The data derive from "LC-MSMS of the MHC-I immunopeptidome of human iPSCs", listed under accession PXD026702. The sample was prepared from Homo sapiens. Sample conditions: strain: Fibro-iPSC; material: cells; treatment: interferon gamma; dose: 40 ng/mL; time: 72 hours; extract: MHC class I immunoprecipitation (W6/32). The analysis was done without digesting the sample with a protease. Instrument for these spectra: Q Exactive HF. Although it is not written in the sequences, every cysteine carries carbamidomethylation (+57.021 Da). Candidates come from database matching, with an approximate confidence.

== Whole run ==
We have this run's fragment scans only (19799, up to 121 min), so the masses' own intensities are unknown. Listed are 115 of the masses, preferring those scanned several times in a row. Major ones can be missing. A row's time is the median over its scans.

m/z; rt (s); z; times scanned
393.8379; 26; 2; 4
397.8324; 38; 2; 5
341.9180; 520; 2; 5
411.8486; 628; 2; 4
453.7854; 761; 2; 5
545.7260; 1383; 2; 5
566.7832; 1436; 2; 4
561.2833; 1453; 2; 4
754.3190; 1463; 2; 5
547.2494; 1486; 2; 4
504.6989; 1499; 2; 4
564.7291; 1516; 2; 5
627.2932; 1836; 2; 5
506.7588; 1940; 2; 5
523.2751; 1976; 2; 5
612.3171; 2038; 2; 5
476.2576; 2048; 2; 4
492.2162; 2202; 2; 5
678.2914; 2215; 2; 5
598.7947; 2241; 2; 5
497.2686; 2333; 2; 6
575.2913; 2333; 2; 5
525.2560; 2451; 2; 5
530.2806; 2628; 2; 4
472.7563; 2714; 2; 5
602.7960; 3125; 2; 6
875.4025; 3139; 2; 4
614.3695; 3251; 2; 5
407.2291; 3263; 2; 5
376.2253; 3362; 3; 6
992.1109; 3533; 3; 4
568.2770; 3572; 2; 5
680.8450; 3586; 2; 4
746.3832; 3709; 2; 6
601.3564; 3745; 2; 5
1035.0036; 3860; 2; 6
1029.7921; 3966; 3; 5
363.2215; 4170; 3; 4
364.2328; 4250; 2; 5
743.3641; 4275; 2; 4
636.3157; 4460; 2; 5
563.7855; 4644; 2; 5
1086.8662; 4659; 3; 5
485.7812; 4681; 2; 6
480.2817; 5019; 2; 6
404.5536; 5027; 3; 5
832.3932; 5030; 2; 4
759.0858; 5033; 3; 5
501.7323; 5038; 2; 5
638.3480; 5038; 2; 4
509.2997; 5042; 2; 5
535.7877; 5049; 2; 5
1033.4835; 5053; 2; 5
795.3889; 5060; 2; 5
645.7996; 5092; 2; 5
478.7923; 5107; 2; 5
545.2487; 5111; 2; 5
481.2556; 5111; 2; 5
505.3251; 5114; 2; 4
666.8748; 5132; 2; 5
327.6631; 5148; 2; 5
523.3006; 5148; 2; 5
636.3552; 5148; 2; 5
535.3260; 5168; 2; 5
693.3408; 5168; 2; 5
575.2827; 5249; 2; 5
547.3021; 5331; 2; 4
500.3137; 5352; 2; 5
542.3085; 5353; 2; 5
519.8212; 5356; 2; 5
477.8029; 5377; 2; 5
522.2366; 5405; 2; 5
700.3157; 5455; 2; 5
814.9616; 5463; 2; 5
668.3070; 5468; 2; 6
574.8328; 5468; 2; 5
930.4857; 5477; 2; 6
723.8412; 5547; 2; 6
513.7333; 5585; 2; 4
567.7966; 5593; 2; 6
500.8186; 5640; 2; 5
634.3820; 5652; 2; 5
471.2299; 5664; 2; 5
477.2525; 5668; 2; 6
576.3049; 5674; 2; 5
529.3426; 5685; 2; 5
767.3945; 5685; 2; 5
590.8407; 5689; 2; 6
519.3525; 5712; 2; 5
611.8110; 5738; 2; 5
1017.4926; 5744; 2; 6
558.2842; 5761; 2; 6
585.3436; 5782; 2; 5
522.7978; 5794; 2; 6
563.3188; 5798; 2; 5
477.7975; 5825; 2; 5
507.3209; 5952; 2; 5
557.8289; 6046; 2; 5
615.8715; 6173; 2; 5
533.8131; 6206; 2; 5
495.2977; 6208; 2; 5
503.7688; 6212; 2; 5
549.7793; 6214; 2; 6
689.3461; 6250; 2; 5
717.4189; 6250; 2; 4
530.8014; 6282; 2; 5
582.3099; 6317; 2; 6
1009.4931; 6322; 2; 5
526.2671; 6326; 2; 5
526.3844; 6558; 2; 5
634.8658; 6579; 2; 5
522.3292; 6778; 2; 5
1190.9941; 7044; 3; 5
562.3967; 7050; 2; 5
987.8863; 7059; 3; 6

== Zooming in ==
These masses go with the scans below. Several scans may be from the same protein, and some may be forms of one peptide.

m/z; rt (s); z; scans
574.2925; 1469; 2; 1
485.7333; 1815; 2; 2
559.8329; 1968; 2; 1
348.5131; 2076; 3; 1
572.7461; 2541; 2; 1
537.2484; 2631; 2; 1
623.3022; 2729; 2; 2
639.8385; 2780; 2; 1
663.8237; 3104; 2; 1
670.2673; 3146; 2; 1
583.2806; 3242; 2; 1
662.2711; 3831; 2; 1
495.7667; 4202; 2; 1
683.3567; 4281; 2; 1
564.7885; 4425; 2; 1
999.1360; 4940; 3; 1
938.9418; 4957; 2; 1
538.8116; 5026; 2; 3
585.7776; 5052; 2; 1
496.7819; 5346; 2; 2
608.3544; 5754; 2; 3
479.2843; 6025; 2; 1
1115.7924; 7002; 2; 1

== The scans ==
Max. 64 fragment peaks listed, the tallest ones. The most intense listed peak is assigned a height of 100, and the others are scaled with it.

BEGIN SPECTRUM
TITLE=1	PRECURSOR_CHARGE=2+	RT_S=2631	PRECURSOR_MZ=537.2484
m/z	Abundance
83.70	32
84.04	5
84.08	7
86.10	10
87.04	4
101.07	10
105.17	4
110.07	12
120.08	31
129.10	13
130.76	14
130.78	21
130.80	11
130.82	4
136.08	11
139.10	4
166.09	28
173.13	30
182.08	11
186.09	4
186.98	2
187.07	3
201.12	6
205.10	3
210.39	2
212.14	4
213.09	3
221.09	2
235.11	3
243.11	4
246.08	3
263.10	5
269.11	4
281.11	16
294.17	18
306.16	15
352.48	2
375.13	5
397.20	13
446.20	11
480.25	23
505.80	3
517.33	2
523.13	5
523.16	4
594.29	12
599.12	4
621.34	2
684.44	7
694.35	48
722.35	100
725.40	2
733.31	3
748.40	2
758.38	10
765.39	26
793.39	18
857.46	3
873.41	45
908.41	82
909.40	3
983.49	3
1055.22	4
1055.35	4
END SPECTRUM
Peak identities:
m/z 722.35: b6
m/z 908.41: b8
m/z 694.35: a6
m/z 120.08: F immonium
m/z 166.09: y1
m/z 765.39: a7
m/z 480.25: b3
m/z 793.39: b7
m/z 294.17: b2
m/z 281.11: y2
m/z 397.20: b7^2
m/z 110.07: H immonium
m/z 594.29: b5
m/z 446.20: b8-NH3^2
m/z 101.07: Q immonium
m/z 84.04: Q-NH3 immonium
m/z 263.10: y2-H2O
m/z 186.09: internal GQ
m/z 243.11: internal GGQ
m/z 187.07: internal AD
Candidate peptides:
* RHWGGQADF, probability 99%
Source protein: Integrator complex assembly factor BRAT1 (BRAT1, Q6PJG6)

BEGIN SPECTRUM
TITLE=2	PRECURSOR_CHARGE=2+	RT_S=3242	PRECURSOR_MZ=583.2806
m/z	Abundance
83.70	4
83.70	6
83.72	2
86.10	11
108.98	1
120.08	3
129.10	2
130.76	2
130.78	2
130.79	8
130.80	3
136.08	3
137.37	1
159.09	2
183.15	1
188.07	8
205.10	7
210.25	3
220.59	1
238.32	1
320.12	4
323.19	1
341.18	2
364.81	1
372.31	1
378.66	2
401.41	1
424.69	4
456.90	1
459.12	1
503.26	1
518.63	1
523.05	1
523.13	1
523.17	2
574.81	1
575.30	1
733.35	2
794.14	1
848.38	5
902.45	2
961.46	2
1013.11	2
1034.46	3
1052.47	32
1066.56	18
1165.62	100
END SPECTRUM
Peak identities:
m/z 1052.47: y8
m/z 86.10: L/I immonium
m/z 205.10: y1
m/z 320.12: y2
m/z 1034.46: y8-H2O
m/z 136.08: Y immonium
m/z 159.09: W immonium
m/z 961.46: b8
m/z 733.35: internal PDKQYT
m/z 341.18: internal PDK
m/z 183.15: a2
Candidate peptides:
* IPDKQYTDW, probability 90%
Source protein: U3 small nucleolar RNA-associated protein 4 homolog (UTP4, Q969X6)

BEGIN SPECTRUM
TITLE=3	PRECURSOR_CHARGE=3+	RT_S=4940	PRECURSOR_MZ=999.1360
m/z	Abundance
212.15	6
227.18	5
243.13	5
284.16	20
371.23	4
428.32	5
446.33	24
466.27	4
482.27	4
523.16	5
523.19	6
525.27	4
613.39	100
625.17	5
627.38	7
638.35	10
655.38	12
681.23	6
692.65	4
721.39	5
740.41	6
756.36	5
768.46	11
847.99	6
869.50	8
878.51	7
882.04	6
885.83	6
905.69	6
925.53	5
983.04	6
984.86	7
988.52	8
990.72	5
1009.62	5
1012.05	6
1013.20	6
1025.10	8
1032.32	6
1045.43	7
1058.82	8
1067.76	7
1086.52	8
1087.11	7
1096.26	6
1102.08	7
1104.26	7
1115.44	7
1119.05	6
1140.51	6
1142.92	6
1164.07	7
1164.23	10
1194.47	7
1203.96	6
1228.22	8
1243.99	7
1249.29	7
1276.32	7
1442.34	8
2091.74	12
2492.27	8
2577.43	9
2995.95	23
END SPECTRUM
Peak identities: none made
Candidate peptides: not identified

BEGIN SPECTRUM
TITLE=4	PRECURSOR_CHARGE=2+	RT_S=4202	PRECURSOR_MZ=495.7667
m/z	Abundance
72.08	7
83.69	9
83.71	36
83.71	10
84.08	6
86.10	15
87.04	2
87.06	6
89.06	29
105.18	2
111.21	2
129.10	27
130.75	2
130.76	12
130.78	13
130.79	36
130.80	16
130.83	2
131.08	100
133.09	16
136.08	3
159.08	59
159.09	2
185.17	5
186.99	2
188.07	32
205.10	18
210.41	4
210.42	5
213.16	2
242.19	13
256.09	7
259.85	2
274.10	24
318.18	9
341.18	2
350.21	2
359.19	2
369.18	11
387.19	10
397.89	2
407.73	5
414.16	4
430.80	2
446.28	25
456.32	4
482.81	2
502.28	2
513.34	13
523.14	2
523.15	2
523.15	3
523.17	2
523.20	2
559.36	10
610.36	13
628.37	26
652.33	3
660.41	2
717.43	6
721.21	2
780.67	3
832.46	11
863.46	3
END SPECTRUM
Peak identities:
m/z 131.08: a2
m/z 159.08: b2
m/z 446.28: y3
m/z 274.10: b3
m/z 205.10: y1
m/z 86.10: L/I immonium
m/z 242.19: internal IK
m/z 832.46: y7
m/z 559.36: y4
m/z 387.19: internal DGTI
m/z 318.18: y2
m/z 256.09: b3-H2O
m/z 84.08: K-NH3 immonium
m/z 717.43: y6
m/z 407.73: y7-H2O^2
m/z 414.16: b5-H2O
m/z 456.32: internal TIKL
m/z 159.09: W immonium
m/z 660.41: y5
m/z 350.21: y6-H2O^2
Candidate peptides:
* SADGTIKLW, probability 95%
Source protein: Transducin beta-like protein 3 (TBL3, Q12788) (or a close relative)

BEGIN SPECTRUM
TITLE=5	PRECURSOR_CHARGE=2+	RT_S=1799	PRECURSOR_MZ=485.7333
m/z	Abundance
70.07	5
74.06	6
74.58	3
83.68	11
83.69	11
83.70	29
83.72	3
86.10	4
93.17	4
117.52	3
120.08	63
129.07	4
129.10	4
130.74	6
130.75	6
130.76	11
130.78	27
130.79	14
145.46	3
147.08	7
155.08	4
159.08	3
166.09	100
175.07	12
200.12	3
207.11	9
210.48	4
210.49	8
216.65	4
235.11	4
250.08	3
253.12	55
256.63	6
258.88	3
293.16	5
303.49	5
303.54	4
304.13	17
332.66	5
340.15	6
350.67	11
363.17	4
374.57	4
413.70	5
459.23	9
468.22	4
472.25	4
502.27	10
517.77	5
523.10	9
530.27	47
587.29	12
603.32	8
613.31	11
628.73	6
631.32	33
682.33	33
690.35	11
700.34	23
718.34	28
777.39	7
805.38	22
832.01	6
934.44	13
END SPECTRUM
Peak identities:
m/z 166.09: y1
m/z 120.08: F immonium
m/z 253.12: y2
m/z 530.27: b5
m/z 631.32: b6
m/z 718.34: b7
m/z 700.34: b7-H2O
m/z 805.38: b8
m/z 175.07: internal SS
m/z 690.35: a7
m/z 350.67: b7-H2O^2
m/z 613.31: b6-H2O
m/z 502.27: a5
m/z 459.23: b4
m/z 603.32: a6
m/z 147.08: internal SS-CO
m/z 777.39: a8
m/z 340.15: y3
m/z 256.63: b5-H2O^2
m/z 74.06: T immonium
m/z 235.11: y2-H2O
m/z 159.08: internal SA
Candidate peptides:
* RQSSATSSF, probability 99%
Source protein: Keratin, type I cytoskeletal 19 (KRT19, P08727) (or a close relative)

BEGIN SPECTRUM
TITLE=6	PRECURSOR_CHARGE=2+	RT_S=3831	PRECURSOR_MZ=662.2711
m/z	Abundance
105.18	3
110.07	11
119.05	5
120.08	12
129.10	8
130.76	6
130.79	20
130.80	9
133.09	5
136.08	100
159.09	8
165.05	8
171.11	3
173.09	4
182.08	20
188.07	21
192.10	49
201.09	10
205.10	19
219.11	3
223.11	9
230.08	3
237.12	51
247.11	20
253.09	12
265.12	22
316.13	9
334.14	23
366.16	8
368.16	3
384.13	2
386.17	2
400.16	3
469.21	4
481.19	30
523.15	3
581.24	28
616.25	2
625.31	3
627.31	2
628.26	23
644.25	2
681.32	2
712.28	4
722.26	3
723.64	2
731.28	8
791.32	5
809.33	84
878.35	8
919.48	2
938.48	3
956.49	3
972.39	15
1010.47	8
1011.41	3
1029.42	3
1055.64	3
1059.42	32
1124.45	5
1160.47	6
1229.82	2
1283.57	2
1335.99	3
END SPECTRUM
Peak identities:
m/z 136.08: Y immonium
m/z 809.33: y6
m/z 237.12: a2
m/z 1059.42: y8
m/z 481.19: internal PMHD
m/z 581.24: y4
m/z 628.26: internal PMHDF
m/z 334.14: b3-H2O
m/z 265.12: b2
m/z 247.11: b2-H2O
m/z 182.08: y1
m/z 972.39: y7
m/z 120.08: F immonium
m/z 253.09: internal HD
m/z 110.07: H immonium
m/z 366.16: internal PMH
m/z 1160.47: y9
m/z 1124.45: b9-H2O
m/z 791.32: y6-H2O
m/z 712.28: y5
m/z 400.16: internal HDF
m/z 384.13: internal MHD
Candidate peptides:
* YTSYPMHDFY, probability 99%
Source protein: F-box only protein 11 (FBXO11, Q86XK2)

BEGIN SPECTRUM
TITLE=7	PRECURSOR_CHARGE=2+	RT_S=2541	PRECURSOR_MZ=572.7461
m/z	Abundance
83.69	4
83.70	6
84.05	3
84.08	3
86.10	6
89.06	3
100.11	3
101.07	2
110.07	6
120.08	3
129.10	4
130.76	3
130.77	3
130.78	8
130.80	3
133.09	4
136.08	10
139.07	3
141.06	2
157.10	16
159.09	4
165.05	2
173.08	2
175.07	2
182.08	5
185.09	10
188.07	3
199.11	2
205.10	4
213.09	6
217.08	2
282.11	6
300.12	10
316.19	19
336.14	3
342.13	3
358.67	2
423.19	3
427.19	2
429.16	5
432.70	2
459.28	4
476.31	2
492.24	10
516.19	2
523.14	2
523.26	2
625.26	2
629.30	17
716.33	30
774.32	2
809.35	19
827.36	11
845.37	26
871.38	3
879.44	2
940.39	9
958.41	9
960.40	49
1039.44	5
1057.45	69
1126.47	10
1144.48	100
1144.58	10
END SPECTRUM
Peak identities:
m/z 1144.48: prec
m/z 1057.45: y8
m/z 960.40: y7
m/z 716.33: y5
m/z 845.37: y6
m/z 809.35: b7
m/z 629.30: y4
m/z 157.10: a2
m/z 827.36: y6-H2O
m/z 300.12: b3
m/z 492.24: y3
m/z 185.09: b2
m/z 940.39: b8
m/z 282.11: b3-H2O
m/z 213.09: internal PD
m/z 110.07: H immonium
m/z 429.16: b4
m/z 1039.44: y8-H2O
m/z 159.09: W immonium
m/z 205.10: y1
m/z 336.14: y2
m/z 423.19: y6^2
m/z 342.13: internal PDE
m/z 84.05: E-H2O immonium
m/z 358.67: y5^2
m/z 217.08: internal ES
m/z 516.19: b5
Candidate peptides:
* SPDESHRMW, probability 99%
Source protein: Periodic tryptophan protein 1 homolog (PWP1, Q13610)

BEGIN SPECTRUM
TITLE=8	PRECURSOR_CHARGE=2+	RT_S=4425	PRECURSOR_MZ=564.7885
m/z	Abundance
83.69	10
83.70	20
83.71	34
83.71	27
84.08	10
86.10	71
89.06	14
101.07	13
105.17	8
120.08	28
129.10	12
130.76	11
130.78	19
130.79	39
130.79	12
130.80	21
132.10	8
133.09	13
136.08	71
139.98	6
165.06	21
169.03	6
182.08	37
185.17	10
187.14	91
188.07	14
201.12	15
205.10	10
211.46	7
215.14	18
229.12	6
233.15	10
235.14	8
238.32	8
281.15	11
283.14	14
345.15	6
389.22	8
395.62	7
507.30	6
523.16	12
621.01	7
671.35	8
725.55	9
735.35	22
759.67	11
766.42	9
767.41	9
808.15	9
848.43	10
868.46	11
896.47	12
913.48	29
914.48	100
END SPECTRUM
Peak identities: none made
Candidate peptides: not identified

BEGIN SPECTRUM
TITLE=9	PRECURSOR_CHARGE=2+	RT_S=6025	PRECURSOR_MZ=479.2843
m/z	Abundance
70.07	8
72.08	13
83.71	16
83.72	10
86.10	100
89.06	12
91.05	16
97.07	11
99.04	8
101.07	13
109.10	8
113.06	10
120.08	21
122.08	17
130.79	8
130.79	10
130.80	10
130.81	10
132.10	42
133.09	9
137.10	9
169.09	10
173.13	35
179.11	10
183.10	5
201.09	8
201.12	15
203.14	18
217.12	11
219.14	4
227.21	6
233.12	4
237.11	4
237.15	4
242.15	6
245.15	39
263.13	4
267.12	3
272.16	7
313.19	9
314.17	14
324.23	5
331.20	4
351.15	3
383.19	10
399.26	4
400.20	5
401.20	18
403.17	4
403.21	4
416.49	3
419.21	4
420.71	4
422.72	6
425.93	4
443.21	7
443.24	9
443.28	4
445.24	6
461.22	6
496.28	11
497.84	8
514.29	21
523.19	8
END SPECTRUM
Peak identities:
m/z 86.10: L/I immonium
m/z 132.10: y1
m/z 173.13: a2
m/z 514.29: b5
m/z 203.14: y2
m/z 401.20: b4
m/z 201.12: b2
m/z 314.17: y3-NH3
m/z 101.07: Q immonium
m/z 496.28: b5-H2O
m/z 383.19: b4-H2O
m/z 313.19: y3-H2O
m/z 201.09: internal AE
m/z 272.16: b3
m/z 242.15: internal IQ
m/z 331.20: y3
Candidate peptides:
* SLAELIQAL, probability 99%
Source protein: Sestrin-2 (SESN2, P58004)

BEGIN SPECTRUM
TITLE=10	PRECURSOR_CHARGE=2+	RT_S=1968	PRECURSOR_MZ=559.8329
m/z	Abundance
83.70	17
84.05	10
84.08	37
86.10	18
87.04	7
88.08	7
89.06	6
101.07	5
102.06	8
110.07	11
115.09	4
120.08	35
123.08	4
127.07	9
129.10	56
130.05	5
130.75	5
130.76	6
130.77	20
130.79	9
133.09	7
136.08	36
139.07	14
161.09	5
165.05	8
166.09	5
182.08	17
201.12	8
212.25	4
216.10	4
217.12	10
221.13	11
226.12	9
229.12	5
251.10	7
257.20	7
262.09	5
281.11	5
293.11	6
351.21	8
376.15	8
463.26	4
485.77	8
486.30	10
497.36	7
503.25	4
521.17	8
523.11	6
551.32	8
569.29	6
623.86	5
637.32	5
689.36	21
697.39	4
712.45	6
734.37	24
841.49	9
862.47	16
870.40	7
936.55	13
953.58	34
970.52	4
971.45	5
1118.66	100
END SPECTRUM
Peak identities:
m/z 1118.66: prec
m/z 84.08: K-NH3 immonium
m/z 120.08: F immonium
m/z 953.58: b8
m/z 734.37: y6
m/z 86.10: L/I immonium
m/z 862.47: y7
m/z 936.55: b8-NH3
m/z 551.32: prec-NH3^2
m/z 257.20: b2
m/z 569.29: internal PKDLD
m/z 637.32: y5
m/z 281.11: y2
m/z 166.09: y1
Candidate peptides:
* KKKPKDLDF, probability 99%
Source protein: SURP and G-patch domain-containing protein 2 (SUGP2, Q8IX01)

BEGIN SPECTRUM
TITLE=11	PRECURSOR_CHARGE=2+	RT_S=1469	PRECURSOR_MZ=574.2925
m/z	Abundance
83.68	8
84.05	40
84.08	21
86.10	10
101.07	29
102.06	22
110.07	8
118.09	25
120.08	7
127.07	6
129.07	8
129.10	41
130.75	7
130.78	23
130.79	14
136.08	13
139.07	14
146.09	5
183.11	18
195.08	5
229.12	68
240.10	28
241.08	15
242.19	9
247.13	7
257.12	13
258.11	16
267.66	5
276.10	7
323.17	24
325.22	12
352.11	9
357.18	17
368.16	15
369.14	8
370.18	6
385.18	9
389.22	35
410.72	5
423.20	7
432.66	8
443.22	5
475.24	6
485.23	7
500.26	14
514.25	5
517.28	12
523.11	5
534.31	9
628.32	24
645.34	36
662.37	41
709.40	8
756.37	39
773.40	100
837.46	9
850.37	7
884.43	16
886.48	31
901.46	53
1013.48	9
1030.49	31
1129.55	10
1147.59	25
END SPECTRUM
Peak identities:
m/z 773.40: b6
m/z 229.12: y2-H2O
m/z 901.46: b7
m/z 84.05: E-H2O immonium
m/z 756.37: b6-NH3
m/z 645.34: b5
m/z 389.22: b3
m/z 1030.49: b8
m/z 101.07: Q immonium
m/z 240.10: internal QE-H2O
m/z 1147.59: prec
m/z 118.09: y1
m/z 323.17: b5^2
m/z 628.32: b5-NH3
m/z 102.06: E immonium
m/z 84.08: K-NH3 immonium
m/z 357.18: y3-H2O
m/z 884.43: b7-NH3
m/z 258.11: internal QE
m/z 500.26: b4-NH3
m/z 257.12: internal QQ
m/z 325.22: b3-CH4SO
m/z 517.28: b4
m/z 86.10: L/I immonium
m/z 1013.48: b8-NH3
m/z 242.19: b2
m/z 837.46: b7-CH4SO
m/z 385.18: internal QQQ
m/z 709.40: b6-CH4SO
m/z 247.13: y2
m/z 276.10: internal M[Oxidation]Q
m/z 485.23: y4-H2O
Candidate peptides:
* KLM[Oxidation]QQQQEV, probability 99%
Source protein: Transcription intermediary factor 1-alpha (TRIM24, O15164)

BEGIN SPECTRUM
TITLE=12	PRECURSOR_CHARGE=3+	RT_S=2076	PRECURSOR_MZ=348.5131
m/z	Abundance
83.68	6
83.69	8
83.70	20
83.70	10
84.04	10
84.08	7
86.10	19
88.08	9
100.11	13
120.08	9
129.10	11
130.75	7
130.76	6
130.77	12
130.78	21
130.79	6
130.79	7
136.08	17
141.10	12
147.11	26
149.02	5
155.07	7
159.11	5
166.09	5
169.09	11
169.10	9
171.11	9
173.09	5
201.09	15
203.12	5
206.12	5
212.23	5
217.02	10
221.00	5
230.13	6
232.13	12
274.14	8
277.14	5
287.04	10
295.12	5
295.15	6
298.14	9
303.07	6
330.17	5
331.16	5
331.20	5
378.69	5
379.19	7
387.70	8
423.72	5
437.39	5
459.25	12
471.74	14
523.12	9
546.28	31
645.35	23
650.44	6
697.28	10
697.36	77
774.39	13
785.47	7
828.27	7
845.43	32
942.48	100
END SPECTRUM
Peak identities:
m/z 942.48: y8
m/z 845.43: y7
m/z 546.28: y4
m/z 645.35: y5
m/z 471.74: y8^2
m/z 774.39: y6
m/z 459.25: y3
m/z 84.04: E-H2O immonium
m/z 120.08: F immonium
m/z 171.11: a2
m/z 298.14: internal PAE
m/z 387.70: y6^2
m/z 230.13: y3^2
m/z 166.09: y1
m/z 378.69: y6-H2O^2
Candidate peptides:
* TPAEVSHRF, probability 99%
Source protein: GON-4-like protein (GON4L, Q3T8J9)

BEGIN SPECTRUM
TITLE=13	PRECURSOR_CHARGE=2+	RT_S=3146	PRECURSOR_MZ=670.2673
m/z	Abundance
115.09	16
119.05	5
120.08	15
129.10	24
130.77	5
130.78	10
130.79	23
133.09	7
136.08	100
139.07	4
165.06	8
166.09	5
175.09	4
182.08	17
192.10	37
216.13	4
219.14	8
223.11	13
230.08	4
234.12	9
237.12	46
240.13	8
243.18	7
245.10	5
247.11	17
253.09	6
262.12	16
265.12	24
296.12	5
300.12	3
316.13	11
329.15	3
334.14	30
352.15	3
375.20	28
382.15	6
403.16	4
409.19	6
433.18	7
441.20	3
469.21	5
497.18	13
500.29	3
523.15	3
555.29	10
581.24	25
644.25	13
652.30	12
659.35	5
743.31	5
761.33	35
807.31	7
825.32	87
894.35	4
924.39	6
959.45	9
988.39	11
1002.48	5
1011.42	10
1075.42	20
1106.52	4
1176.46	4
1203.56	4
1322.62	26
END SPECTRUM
Against scan 6, this peptide measures about 15.99 Da heavier. Recurring here: scan 6's b2, y1 and y4. Moved by the same mass: that scan's y6 to 825.32, y7 to 988.39, y8 to 1075.42, y9 to 1176.46.
Peak identities:
m/z 136.08: Y immonium
m/z 825.32: y6
m/z 237.12: a2
m/z 761.33: y6-CH4SO
m/z 334.14: b3-H2O
m/z 581.24: y4
m/z 265.12: b2
m/z 1075.42: y8
m/z 247.11: b2-H2O
m/z 182.08: y1
m/z 120.08: F immonium
m/z 644.25: internal PM[Oxidation]HDF
m/z 497.18: internal PM[Oxidation]HD
m/z 988.39: y7
m/z 1011.42: y8-CH4SO
m/z 807.31: y6-H2O
m/z 382.15: internal PM[Oxidation]H
m/z 253.09: internal HD
m/z 924.39: y7-CH4SO
m/z 245.10: internal PM[Oxidation]
m/z 1176.46: y9
m/z 329.15: y2
m/z 352.15: b3
Candidate peptides:
* YTSYPM[Oxidation]HDFY, probability 99%
Source protein: F-box only protein 11 (FBXO11, Q86XK2)

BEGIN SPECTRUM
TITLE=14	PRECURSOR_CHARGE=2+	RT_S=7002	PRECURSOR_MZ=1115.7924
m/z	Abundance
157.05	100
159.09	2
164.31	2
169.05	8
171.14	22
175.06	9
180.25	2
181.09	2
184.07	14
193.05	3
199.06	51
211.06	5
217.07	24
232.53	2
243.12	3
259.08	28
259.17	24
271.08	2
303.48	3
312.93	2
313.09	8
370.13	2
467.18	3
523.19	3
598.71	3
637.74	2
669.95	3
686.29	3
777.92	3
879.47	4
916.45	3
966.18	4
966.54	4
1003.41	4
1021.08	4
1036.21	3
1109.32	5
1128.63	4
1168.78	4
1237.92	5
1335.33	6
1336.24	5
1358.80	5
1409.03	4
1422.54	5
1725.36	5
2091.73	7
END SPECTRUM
Peak identities: none made
Candidate peptides: no confident match

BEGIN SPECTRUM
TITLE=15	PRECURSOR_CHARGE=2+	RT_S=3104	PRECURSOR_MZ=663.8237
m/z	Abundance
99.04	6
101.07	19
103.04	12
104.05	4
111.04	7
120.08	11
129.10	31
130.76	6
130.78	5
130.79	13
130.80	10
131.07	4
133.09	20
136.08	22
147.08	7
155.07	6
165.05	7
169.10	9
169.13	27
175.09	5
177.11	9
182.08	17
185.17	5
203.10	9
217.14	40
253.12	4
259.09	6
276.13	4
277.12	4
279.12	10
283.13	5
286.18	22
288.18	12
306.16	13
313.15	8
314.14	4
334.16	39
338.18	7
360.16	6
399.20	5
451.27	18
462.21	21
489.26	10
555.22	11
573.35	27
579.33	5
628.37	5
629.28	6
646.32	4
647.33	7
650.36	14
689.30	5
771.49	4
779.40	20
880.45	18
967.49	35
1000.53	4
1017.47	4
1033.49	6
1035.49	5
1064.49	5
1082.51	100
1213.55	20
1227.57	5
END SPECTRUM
Peak identities:
m/z 1082.51: y9
m/z 217.14: a2
m/z 967.49: y8
m/z 136.08: Y immonium
m/z 1213.55: y10
m/z 779.40: y6
m/z 101.07: Q immonium
m/z 880.45: y7
m/z 451.27: y3
m/z 182.08: y1
m/z 650.36: y5
m/z 338.18: y2
m/z 360.16: b3
m/z 1064.49: y9-H2O
m/z 579.33: y4
m/z 104.05: M immonium
Candidate peptides:
* IMDSTEAQLRY, probability 99%
Source protein: E3 ubiquitin-protein ligase UBR5 (UBR5, O95071)

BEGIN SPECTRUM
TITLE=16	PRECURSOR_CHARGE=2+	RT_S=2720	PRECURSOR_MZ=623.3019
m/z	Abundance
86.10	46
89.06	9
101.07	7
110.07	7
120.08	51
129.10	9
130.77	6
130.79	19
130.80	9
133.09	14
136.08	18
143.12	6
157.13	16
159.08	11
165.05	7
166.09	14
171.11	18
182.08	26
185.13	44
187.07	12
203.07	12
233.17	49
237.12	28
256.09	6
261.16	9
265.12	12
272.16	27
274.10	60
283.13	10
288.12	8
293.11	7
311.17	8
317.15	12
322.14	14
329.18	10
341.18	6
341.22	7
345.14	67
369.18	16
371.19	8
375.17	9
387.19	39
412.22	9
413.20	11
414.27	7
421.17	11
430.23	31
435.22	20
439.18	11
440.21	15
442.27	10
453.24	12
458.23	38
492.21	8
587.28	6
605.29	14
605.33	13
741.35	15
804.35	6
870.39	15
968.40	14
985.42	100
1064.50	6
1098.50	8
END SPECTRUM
Peak identities: none made
Candidate peptides: unidentified

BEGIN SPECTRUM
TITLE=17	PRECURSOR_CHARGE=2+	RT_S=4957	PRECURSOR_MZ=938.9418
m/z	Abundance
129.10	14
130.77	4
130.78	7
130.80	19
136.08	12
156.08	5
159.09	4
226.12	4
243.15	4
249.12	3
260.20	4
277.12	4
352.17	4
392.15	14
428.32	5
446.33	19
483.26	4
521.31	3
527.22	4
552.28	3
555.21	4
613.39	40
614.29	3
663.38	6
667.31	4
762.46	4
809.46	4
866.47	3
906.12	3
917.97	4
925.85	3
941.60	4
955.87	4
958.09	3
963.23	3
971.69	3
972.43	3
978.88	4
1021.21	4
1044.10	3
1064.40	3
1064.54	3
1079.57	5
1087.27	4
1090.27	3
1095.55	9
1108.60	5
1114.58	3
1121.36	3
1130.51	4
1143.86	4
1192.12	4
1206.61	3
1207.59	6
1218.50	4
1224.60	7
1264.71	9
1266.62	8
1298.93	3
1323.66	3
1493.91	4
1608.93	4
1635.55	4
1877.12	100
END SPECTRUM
Peak identities:
m/z 392.15: b3
m/z 136.08: Y immonium
m/z 1095.55: y10
m/z 663.38: y6
m/z 762.46: y7
m/z 277.12: b2
m/z 260.20: y2
m/z 527.22: a4
m/z 555.21: b4
m/z 521.31: y4
m/z 249.12: a2
Candidate peptides:
* FEDYVQSMDVAAFNKI, probability 90%
Source protein: Elongation factor 1-beta (EEF1B2, P24534)

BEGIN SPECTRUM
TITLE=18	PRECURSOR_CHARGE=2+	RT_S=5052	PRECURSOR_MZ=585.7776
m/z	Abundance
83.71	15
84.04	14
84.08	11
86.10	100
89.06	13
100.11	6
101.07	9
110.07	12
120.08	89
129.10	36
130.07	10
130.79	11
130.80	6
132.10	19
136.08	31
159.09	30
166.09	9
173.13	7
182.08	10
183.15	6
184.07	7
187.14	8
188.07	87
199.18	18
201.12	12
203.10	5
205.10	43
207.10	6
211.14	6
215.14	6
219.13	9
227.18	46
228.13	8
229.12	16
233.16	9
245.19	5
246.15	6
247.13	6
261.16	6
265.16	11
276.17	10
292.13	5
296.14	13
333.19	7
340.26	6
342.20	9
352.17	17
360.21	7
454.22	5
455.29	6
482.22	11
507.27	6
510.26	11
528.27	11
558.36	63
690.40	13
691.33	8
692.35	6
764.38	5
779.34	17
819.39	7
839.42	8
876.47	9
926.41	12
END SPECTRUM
Peak identities:
m/z 86.10: L/I immonium
m/z 120.08: F immonium
m/z 205.10: y1
m/z 136.08: Y immonium
m/z 159.09: W immonium
m/z 352.17: y2
m/z 84.04: E-H2O immonium
m/z 528.27: b5
m/z 510.26: b5-H2O
m/z 101.07: Q immonium
m/z 691.33: b6
m/z 819.39: b7
Candidate peptides:
* SPITEYQFW, probability 98%
Source protein: WD repeat-containing protein 35 (WDR35, Q9P2L0)
Another precursor seems to contribute: SAHWPIFKW [z=2] - b3 296.14, y2 333.19, b4 482.22, y5 690.40, b6 692.35, b7 839.42

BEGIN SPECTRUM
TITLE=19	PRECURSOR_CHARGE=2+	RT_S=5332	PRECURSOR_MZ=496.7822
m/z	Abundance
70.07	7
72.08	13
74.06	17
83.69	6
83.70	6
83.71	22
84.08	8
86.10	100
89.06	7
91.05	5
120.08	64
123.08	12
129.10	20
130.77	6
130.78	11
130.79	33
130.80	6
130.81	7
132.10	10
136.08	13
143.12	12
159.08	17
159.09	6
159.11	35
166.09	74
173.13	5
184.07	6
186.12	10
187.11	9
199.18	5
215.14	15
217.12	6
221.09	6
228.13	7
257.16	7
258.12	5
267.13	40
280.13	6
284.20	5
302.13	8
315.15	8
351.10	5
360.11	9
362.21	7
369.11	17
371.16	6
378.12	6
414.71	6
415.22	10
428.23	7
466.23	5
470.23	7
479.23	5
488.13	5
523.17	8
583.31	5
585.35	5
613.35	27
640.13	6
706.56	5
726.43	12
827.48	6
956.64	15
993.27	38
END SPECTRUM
Peak identities:
m/z 86.10: L/I immonium
m/z 166.09: y1
m/z 120.08: F immonium
m/z 267.13: y2
m/z 613.35: b6
m/z 74.06: T immonium
m/z 726.43: b7
m/z 186.12: b2
m/z 315.15: internal AWG
m/z 84.08: K-NH3 immonium
m/z 362.21: y3-H2O
m/z 257.16: b3
m/z 428.23: internal AWGI
m/z 827.48: b8
m/z 159.09: W immonium
m/z 585.35: a6
m/z 284.20: internal GIL
Candidate peptides:
* GKAWGILTF, probability 99%
Source protein: Small ribosomal subunit protein mS34 (MRPS34, P82930)

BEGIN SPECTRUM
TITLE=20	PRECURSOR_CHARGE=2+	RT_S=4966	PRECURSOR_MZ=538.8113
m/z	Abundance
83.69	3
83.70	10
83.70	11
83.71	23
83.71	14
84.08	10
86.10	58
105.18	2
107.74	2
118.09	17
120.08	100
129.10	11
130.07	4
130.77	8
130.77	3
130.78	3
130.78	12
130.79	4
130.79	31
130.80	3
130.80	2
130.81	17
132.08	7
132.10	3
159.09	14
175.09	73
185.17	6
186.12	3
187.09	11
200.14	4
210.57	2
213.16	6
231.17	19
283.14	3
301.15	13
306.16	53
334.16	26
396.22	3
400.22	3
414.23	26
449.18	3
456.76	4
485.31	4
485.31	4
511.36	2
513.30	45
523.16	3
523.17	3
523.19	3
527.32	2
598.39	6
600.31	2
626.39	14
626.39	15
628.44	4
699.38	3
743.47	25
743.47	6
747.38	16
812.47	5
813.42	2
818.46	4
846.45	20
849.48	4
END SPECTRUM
Peak identities:
m/z 120.08: F immonium
m/z 86.10: L/I immonium
m/z 306.16: a2
m/z 414.23: internal DGKI
m/z 334.16: b2
m/z 743.47: y7
m/z 846.45: b7
m/z 231.17: y2
m/z 118.09: y1
m/z 747.38: b6
m/z 159.09: W immonium
m/z 301.15: internal DGK
m/z 84.08: K-NH3 immonium
m/z 213.16: y2-H2O
m/z 818.46: a7
m/z 456.76: y8-NH3^2
m/z 628.44: y6
m/z 449.18: b3
m/z 186.12: internal GK
Candidate peptides:
* FWDGKIVLV, probability 99%
Source protein: N-acetyltransferase ESCO2 (ESCO2, Q56NI9)

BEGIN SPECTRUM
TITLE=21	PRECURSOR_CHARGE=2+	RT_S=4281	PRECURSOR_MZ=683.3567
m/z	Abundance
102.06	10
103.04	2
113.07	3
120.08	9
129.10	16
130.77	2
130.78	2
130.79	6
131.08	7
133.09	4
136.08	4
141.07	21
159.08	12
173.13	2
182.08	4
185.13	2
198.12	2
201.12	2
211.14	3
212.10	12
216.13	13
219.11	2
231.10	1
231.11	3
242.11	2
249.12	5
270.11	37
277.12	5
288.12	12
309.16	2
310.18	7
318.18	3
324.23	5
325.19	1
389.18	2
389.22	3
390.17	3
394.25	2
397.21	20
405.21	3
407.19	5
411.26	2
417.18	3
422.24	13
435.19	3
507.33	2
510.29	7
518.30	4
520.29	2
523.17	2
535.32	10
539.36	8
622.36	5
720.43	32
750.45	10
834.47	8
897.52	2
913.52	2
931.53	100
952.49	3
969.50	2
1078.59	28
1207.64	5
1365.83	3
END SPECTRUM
Peak identities:
m/z 931.53: y8
m/z 270.11: b3-H2O
m/z 720.43: y6
m/z 1078.59: y9
m/z 141.07: b2-H2O
m/z 397.21: y3
m/z 216.13: internal SK
m/z 422.24: internal PNPL
m/z 288.12: b3
m/z 212.10: internal PN
m/z 159.08: b2
m/z 535.32: internal PNPLI
m/z 102.06: E immonium
m/z 120.08: F immonium
m/z 539.36: internal PLISK
m/z 834.47: y7
m/z 310.18: y2
m/z 131.08: a2
m/z 510.29: y4
m/z 622.36: internal PNPLIS
m/z 1207.64: y10
m/z 324.23: internal PLI
m/z 249.12: internal EF-CO
m/z 407.19: a4
m/z 277.12: internal EF
m/z 136.08: Y immonium
m/z 182.08: y1
m/z 417.18: b4-H2O
m/z 211.14: internal PL
m/z 435.19: b4
m/z 952.49: b9-NH3
m/z 309.16: internal PNP
m/z 913.52: y8-H2O
m/z 173.13: internal IS-CO
m/z 411.26: internal PLIS
m/z 198.12: internal SK-H2O
m/z 201.12: internal IS
m/z 969.50: b9
m/z 325.19: internal NPL
m/z 231.10: internal TE
Candidate peptides:
* GTEFPNPLISKY, probability 99%
Source protein: GON-4-like protein (GON4L, Q3T8J9)

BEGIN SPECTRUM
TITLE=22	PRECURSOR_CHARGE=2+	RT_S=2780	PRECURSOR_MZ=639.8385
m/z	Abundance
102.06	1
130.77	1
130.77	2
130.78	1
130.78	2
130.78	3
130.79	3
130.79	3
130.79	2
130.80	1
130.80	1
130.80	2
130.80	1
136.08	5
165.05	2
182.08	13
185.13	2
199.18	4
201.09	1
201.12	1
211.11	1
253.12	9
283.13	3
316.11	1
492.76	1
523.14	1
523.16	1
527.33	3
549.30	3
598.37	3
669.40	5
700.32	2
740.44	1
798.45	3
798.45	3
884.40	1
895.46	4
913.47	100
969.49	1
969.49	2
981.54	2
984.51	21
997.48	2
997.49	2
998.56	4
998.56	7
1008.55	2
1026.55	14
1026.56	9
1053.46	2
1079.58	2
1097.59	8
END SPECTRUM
Peak identities:
m/z 913.47: b8
m/z 182.08: y1
m/z 253.12: y2
m/z 1026.56: b9
m/z 1097.59: b10
m/z 998.56: a9
m/z 669.40: b6
m/z 136.08: Y immonium
m/z 895.46: b8-H2O
m/z 798.45: b7
m/z 598.37: b5
m/z 549.30: b10^2
m/z 527.33: b4
m/z 1008.55: b9-H2O
m/z 1079.58: b10-H2O
m/z 185.13: internal IA
m/z 201.09: internal EA
m/z 316.11: internal AED
m/z 102.06: E immonium
Candidate peptides:
* RKLEAAEDIAY, probability 99%
Source protein: Prohibitin 1 (PHB1, P35232)

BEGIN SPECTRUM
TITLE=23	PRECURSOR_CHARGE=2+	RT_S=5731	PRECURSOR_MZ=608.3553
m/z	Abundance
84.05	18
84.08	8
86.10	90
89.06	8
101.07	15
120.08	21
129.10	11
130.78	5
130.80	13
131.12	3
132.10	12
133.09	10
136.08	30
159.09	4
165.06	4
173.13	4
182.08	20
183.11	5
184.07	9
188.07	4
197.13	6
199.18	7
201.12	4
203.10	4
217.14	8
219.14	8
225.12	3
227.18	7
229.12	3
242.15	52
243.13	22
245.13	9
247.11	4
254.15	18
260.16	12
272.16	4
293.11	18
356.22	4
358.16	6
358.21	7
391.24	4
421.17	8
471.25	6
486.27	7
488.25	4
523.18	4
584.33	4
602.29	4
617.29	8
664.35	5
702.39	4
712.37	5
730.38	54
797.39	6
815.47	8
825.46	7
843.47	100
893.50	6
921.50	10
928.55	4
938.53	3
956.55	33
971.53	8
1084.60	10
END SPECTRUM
Peak identities:
m/z 843.47: b7
m/z 86.10: L/I immonium
m/z 730.38: b6
m/z 242.15: y2-H2O
m/z 956.55: b8
m/z 243.13: y2-NH3
m/z 84.05: E-H2O immonium
m/z 101.07: Q immonium
m/z 132.10: y1
m/z 260.16: y2
m/z 1084.60: b9
m/z 617.29: b5
m/z 815.47: a7
m/z 84.08: K-NH3 immonium
m/z 199.18: internal IL-CO
m/z 825.46: b7-H2O
m/z 227.18: internal IL
m/z 358.16: internal LDE
m/z 471.25: internal LDEI
m/z 712.37: b6-H2O
m/z 356.22: y3-NH3
m/z 488.25: b4
m/z 928.55: a8
m/z 201.12: internal LD-CO
m/z 702.39: a6
m/z 229.12: internal LD
m/z 938.53: b8-H2O
Candidate peptides:
* KMLDEILLQL, probability 99%
Source protein: DNA polymerase delta subunit 2 (POLD2, P49005)

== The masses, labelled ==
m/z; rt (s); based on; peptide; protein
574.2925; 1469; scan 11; KLM[Oxidation]QQQQEV; TRIM24
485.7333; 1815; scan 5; RQSSATSSF; KRT19 (or a close relative)
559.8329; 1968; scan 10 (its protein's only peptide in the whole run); KKKPKDLDF; SUGP2 (rests on one peptide)
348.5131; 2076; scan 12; TPAEVSHRF; GON4L
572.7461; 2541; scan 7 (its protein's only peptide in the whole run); SPDESHRMW; PWP1 (rests on one peptide)
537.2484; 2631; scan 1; RHWGGQADF; BRAT1
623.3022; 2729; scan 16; unknown; -
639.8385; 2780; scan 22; RKLEAAEDIAY; PHB1
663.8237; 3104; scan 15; IMDSTEAQLRY; UBR5
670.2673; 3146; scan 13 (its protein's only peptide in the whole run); YTSYPM[Oxidation]HDFY; FBXO11 (rests on one peptide)
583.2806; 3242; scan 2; IPDKQYTDW; UTP4
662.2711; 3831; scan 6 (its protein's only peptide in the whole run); YTSYPMHDFY; FBXO11 (rests on one peptide)
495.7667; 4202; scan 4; SADGTIKLW; TBL3 (or a close relative)
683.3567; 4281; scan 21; GTEFPNPLISKY; GON4L
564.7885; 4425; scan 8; unknown; -
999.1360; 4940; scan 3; unknown; -
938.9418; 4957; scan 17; FEDYVQSMDVAAFNKI; EEF1B2
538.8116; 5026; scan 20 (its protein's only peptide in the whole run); FWDGKIVLV; ESCO2 (rests on one peptide)
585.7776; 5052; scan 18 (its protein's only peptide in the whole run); SPITEYQFW; WDR35 (rests on one peptide)
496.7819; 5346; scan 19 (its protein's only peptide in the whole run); GKAWGILTF; MRPS34 (rests on one peptide)
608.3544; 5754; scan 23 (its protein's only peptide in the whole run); KMLDEILLQL; POLD2 (rests on one peptide)
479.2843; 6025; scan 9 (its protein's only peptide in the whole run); SLAELIQAL; SESN2 (rests on one peptide)
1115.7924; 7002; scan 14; unknown; -

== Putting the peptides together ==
- Scans 12 and 21: 2 peptides of GON-4-like protein (GON4L, Q3T8J9). These scans cover residues 843-854 and 2189-2197 of its 2241 residues.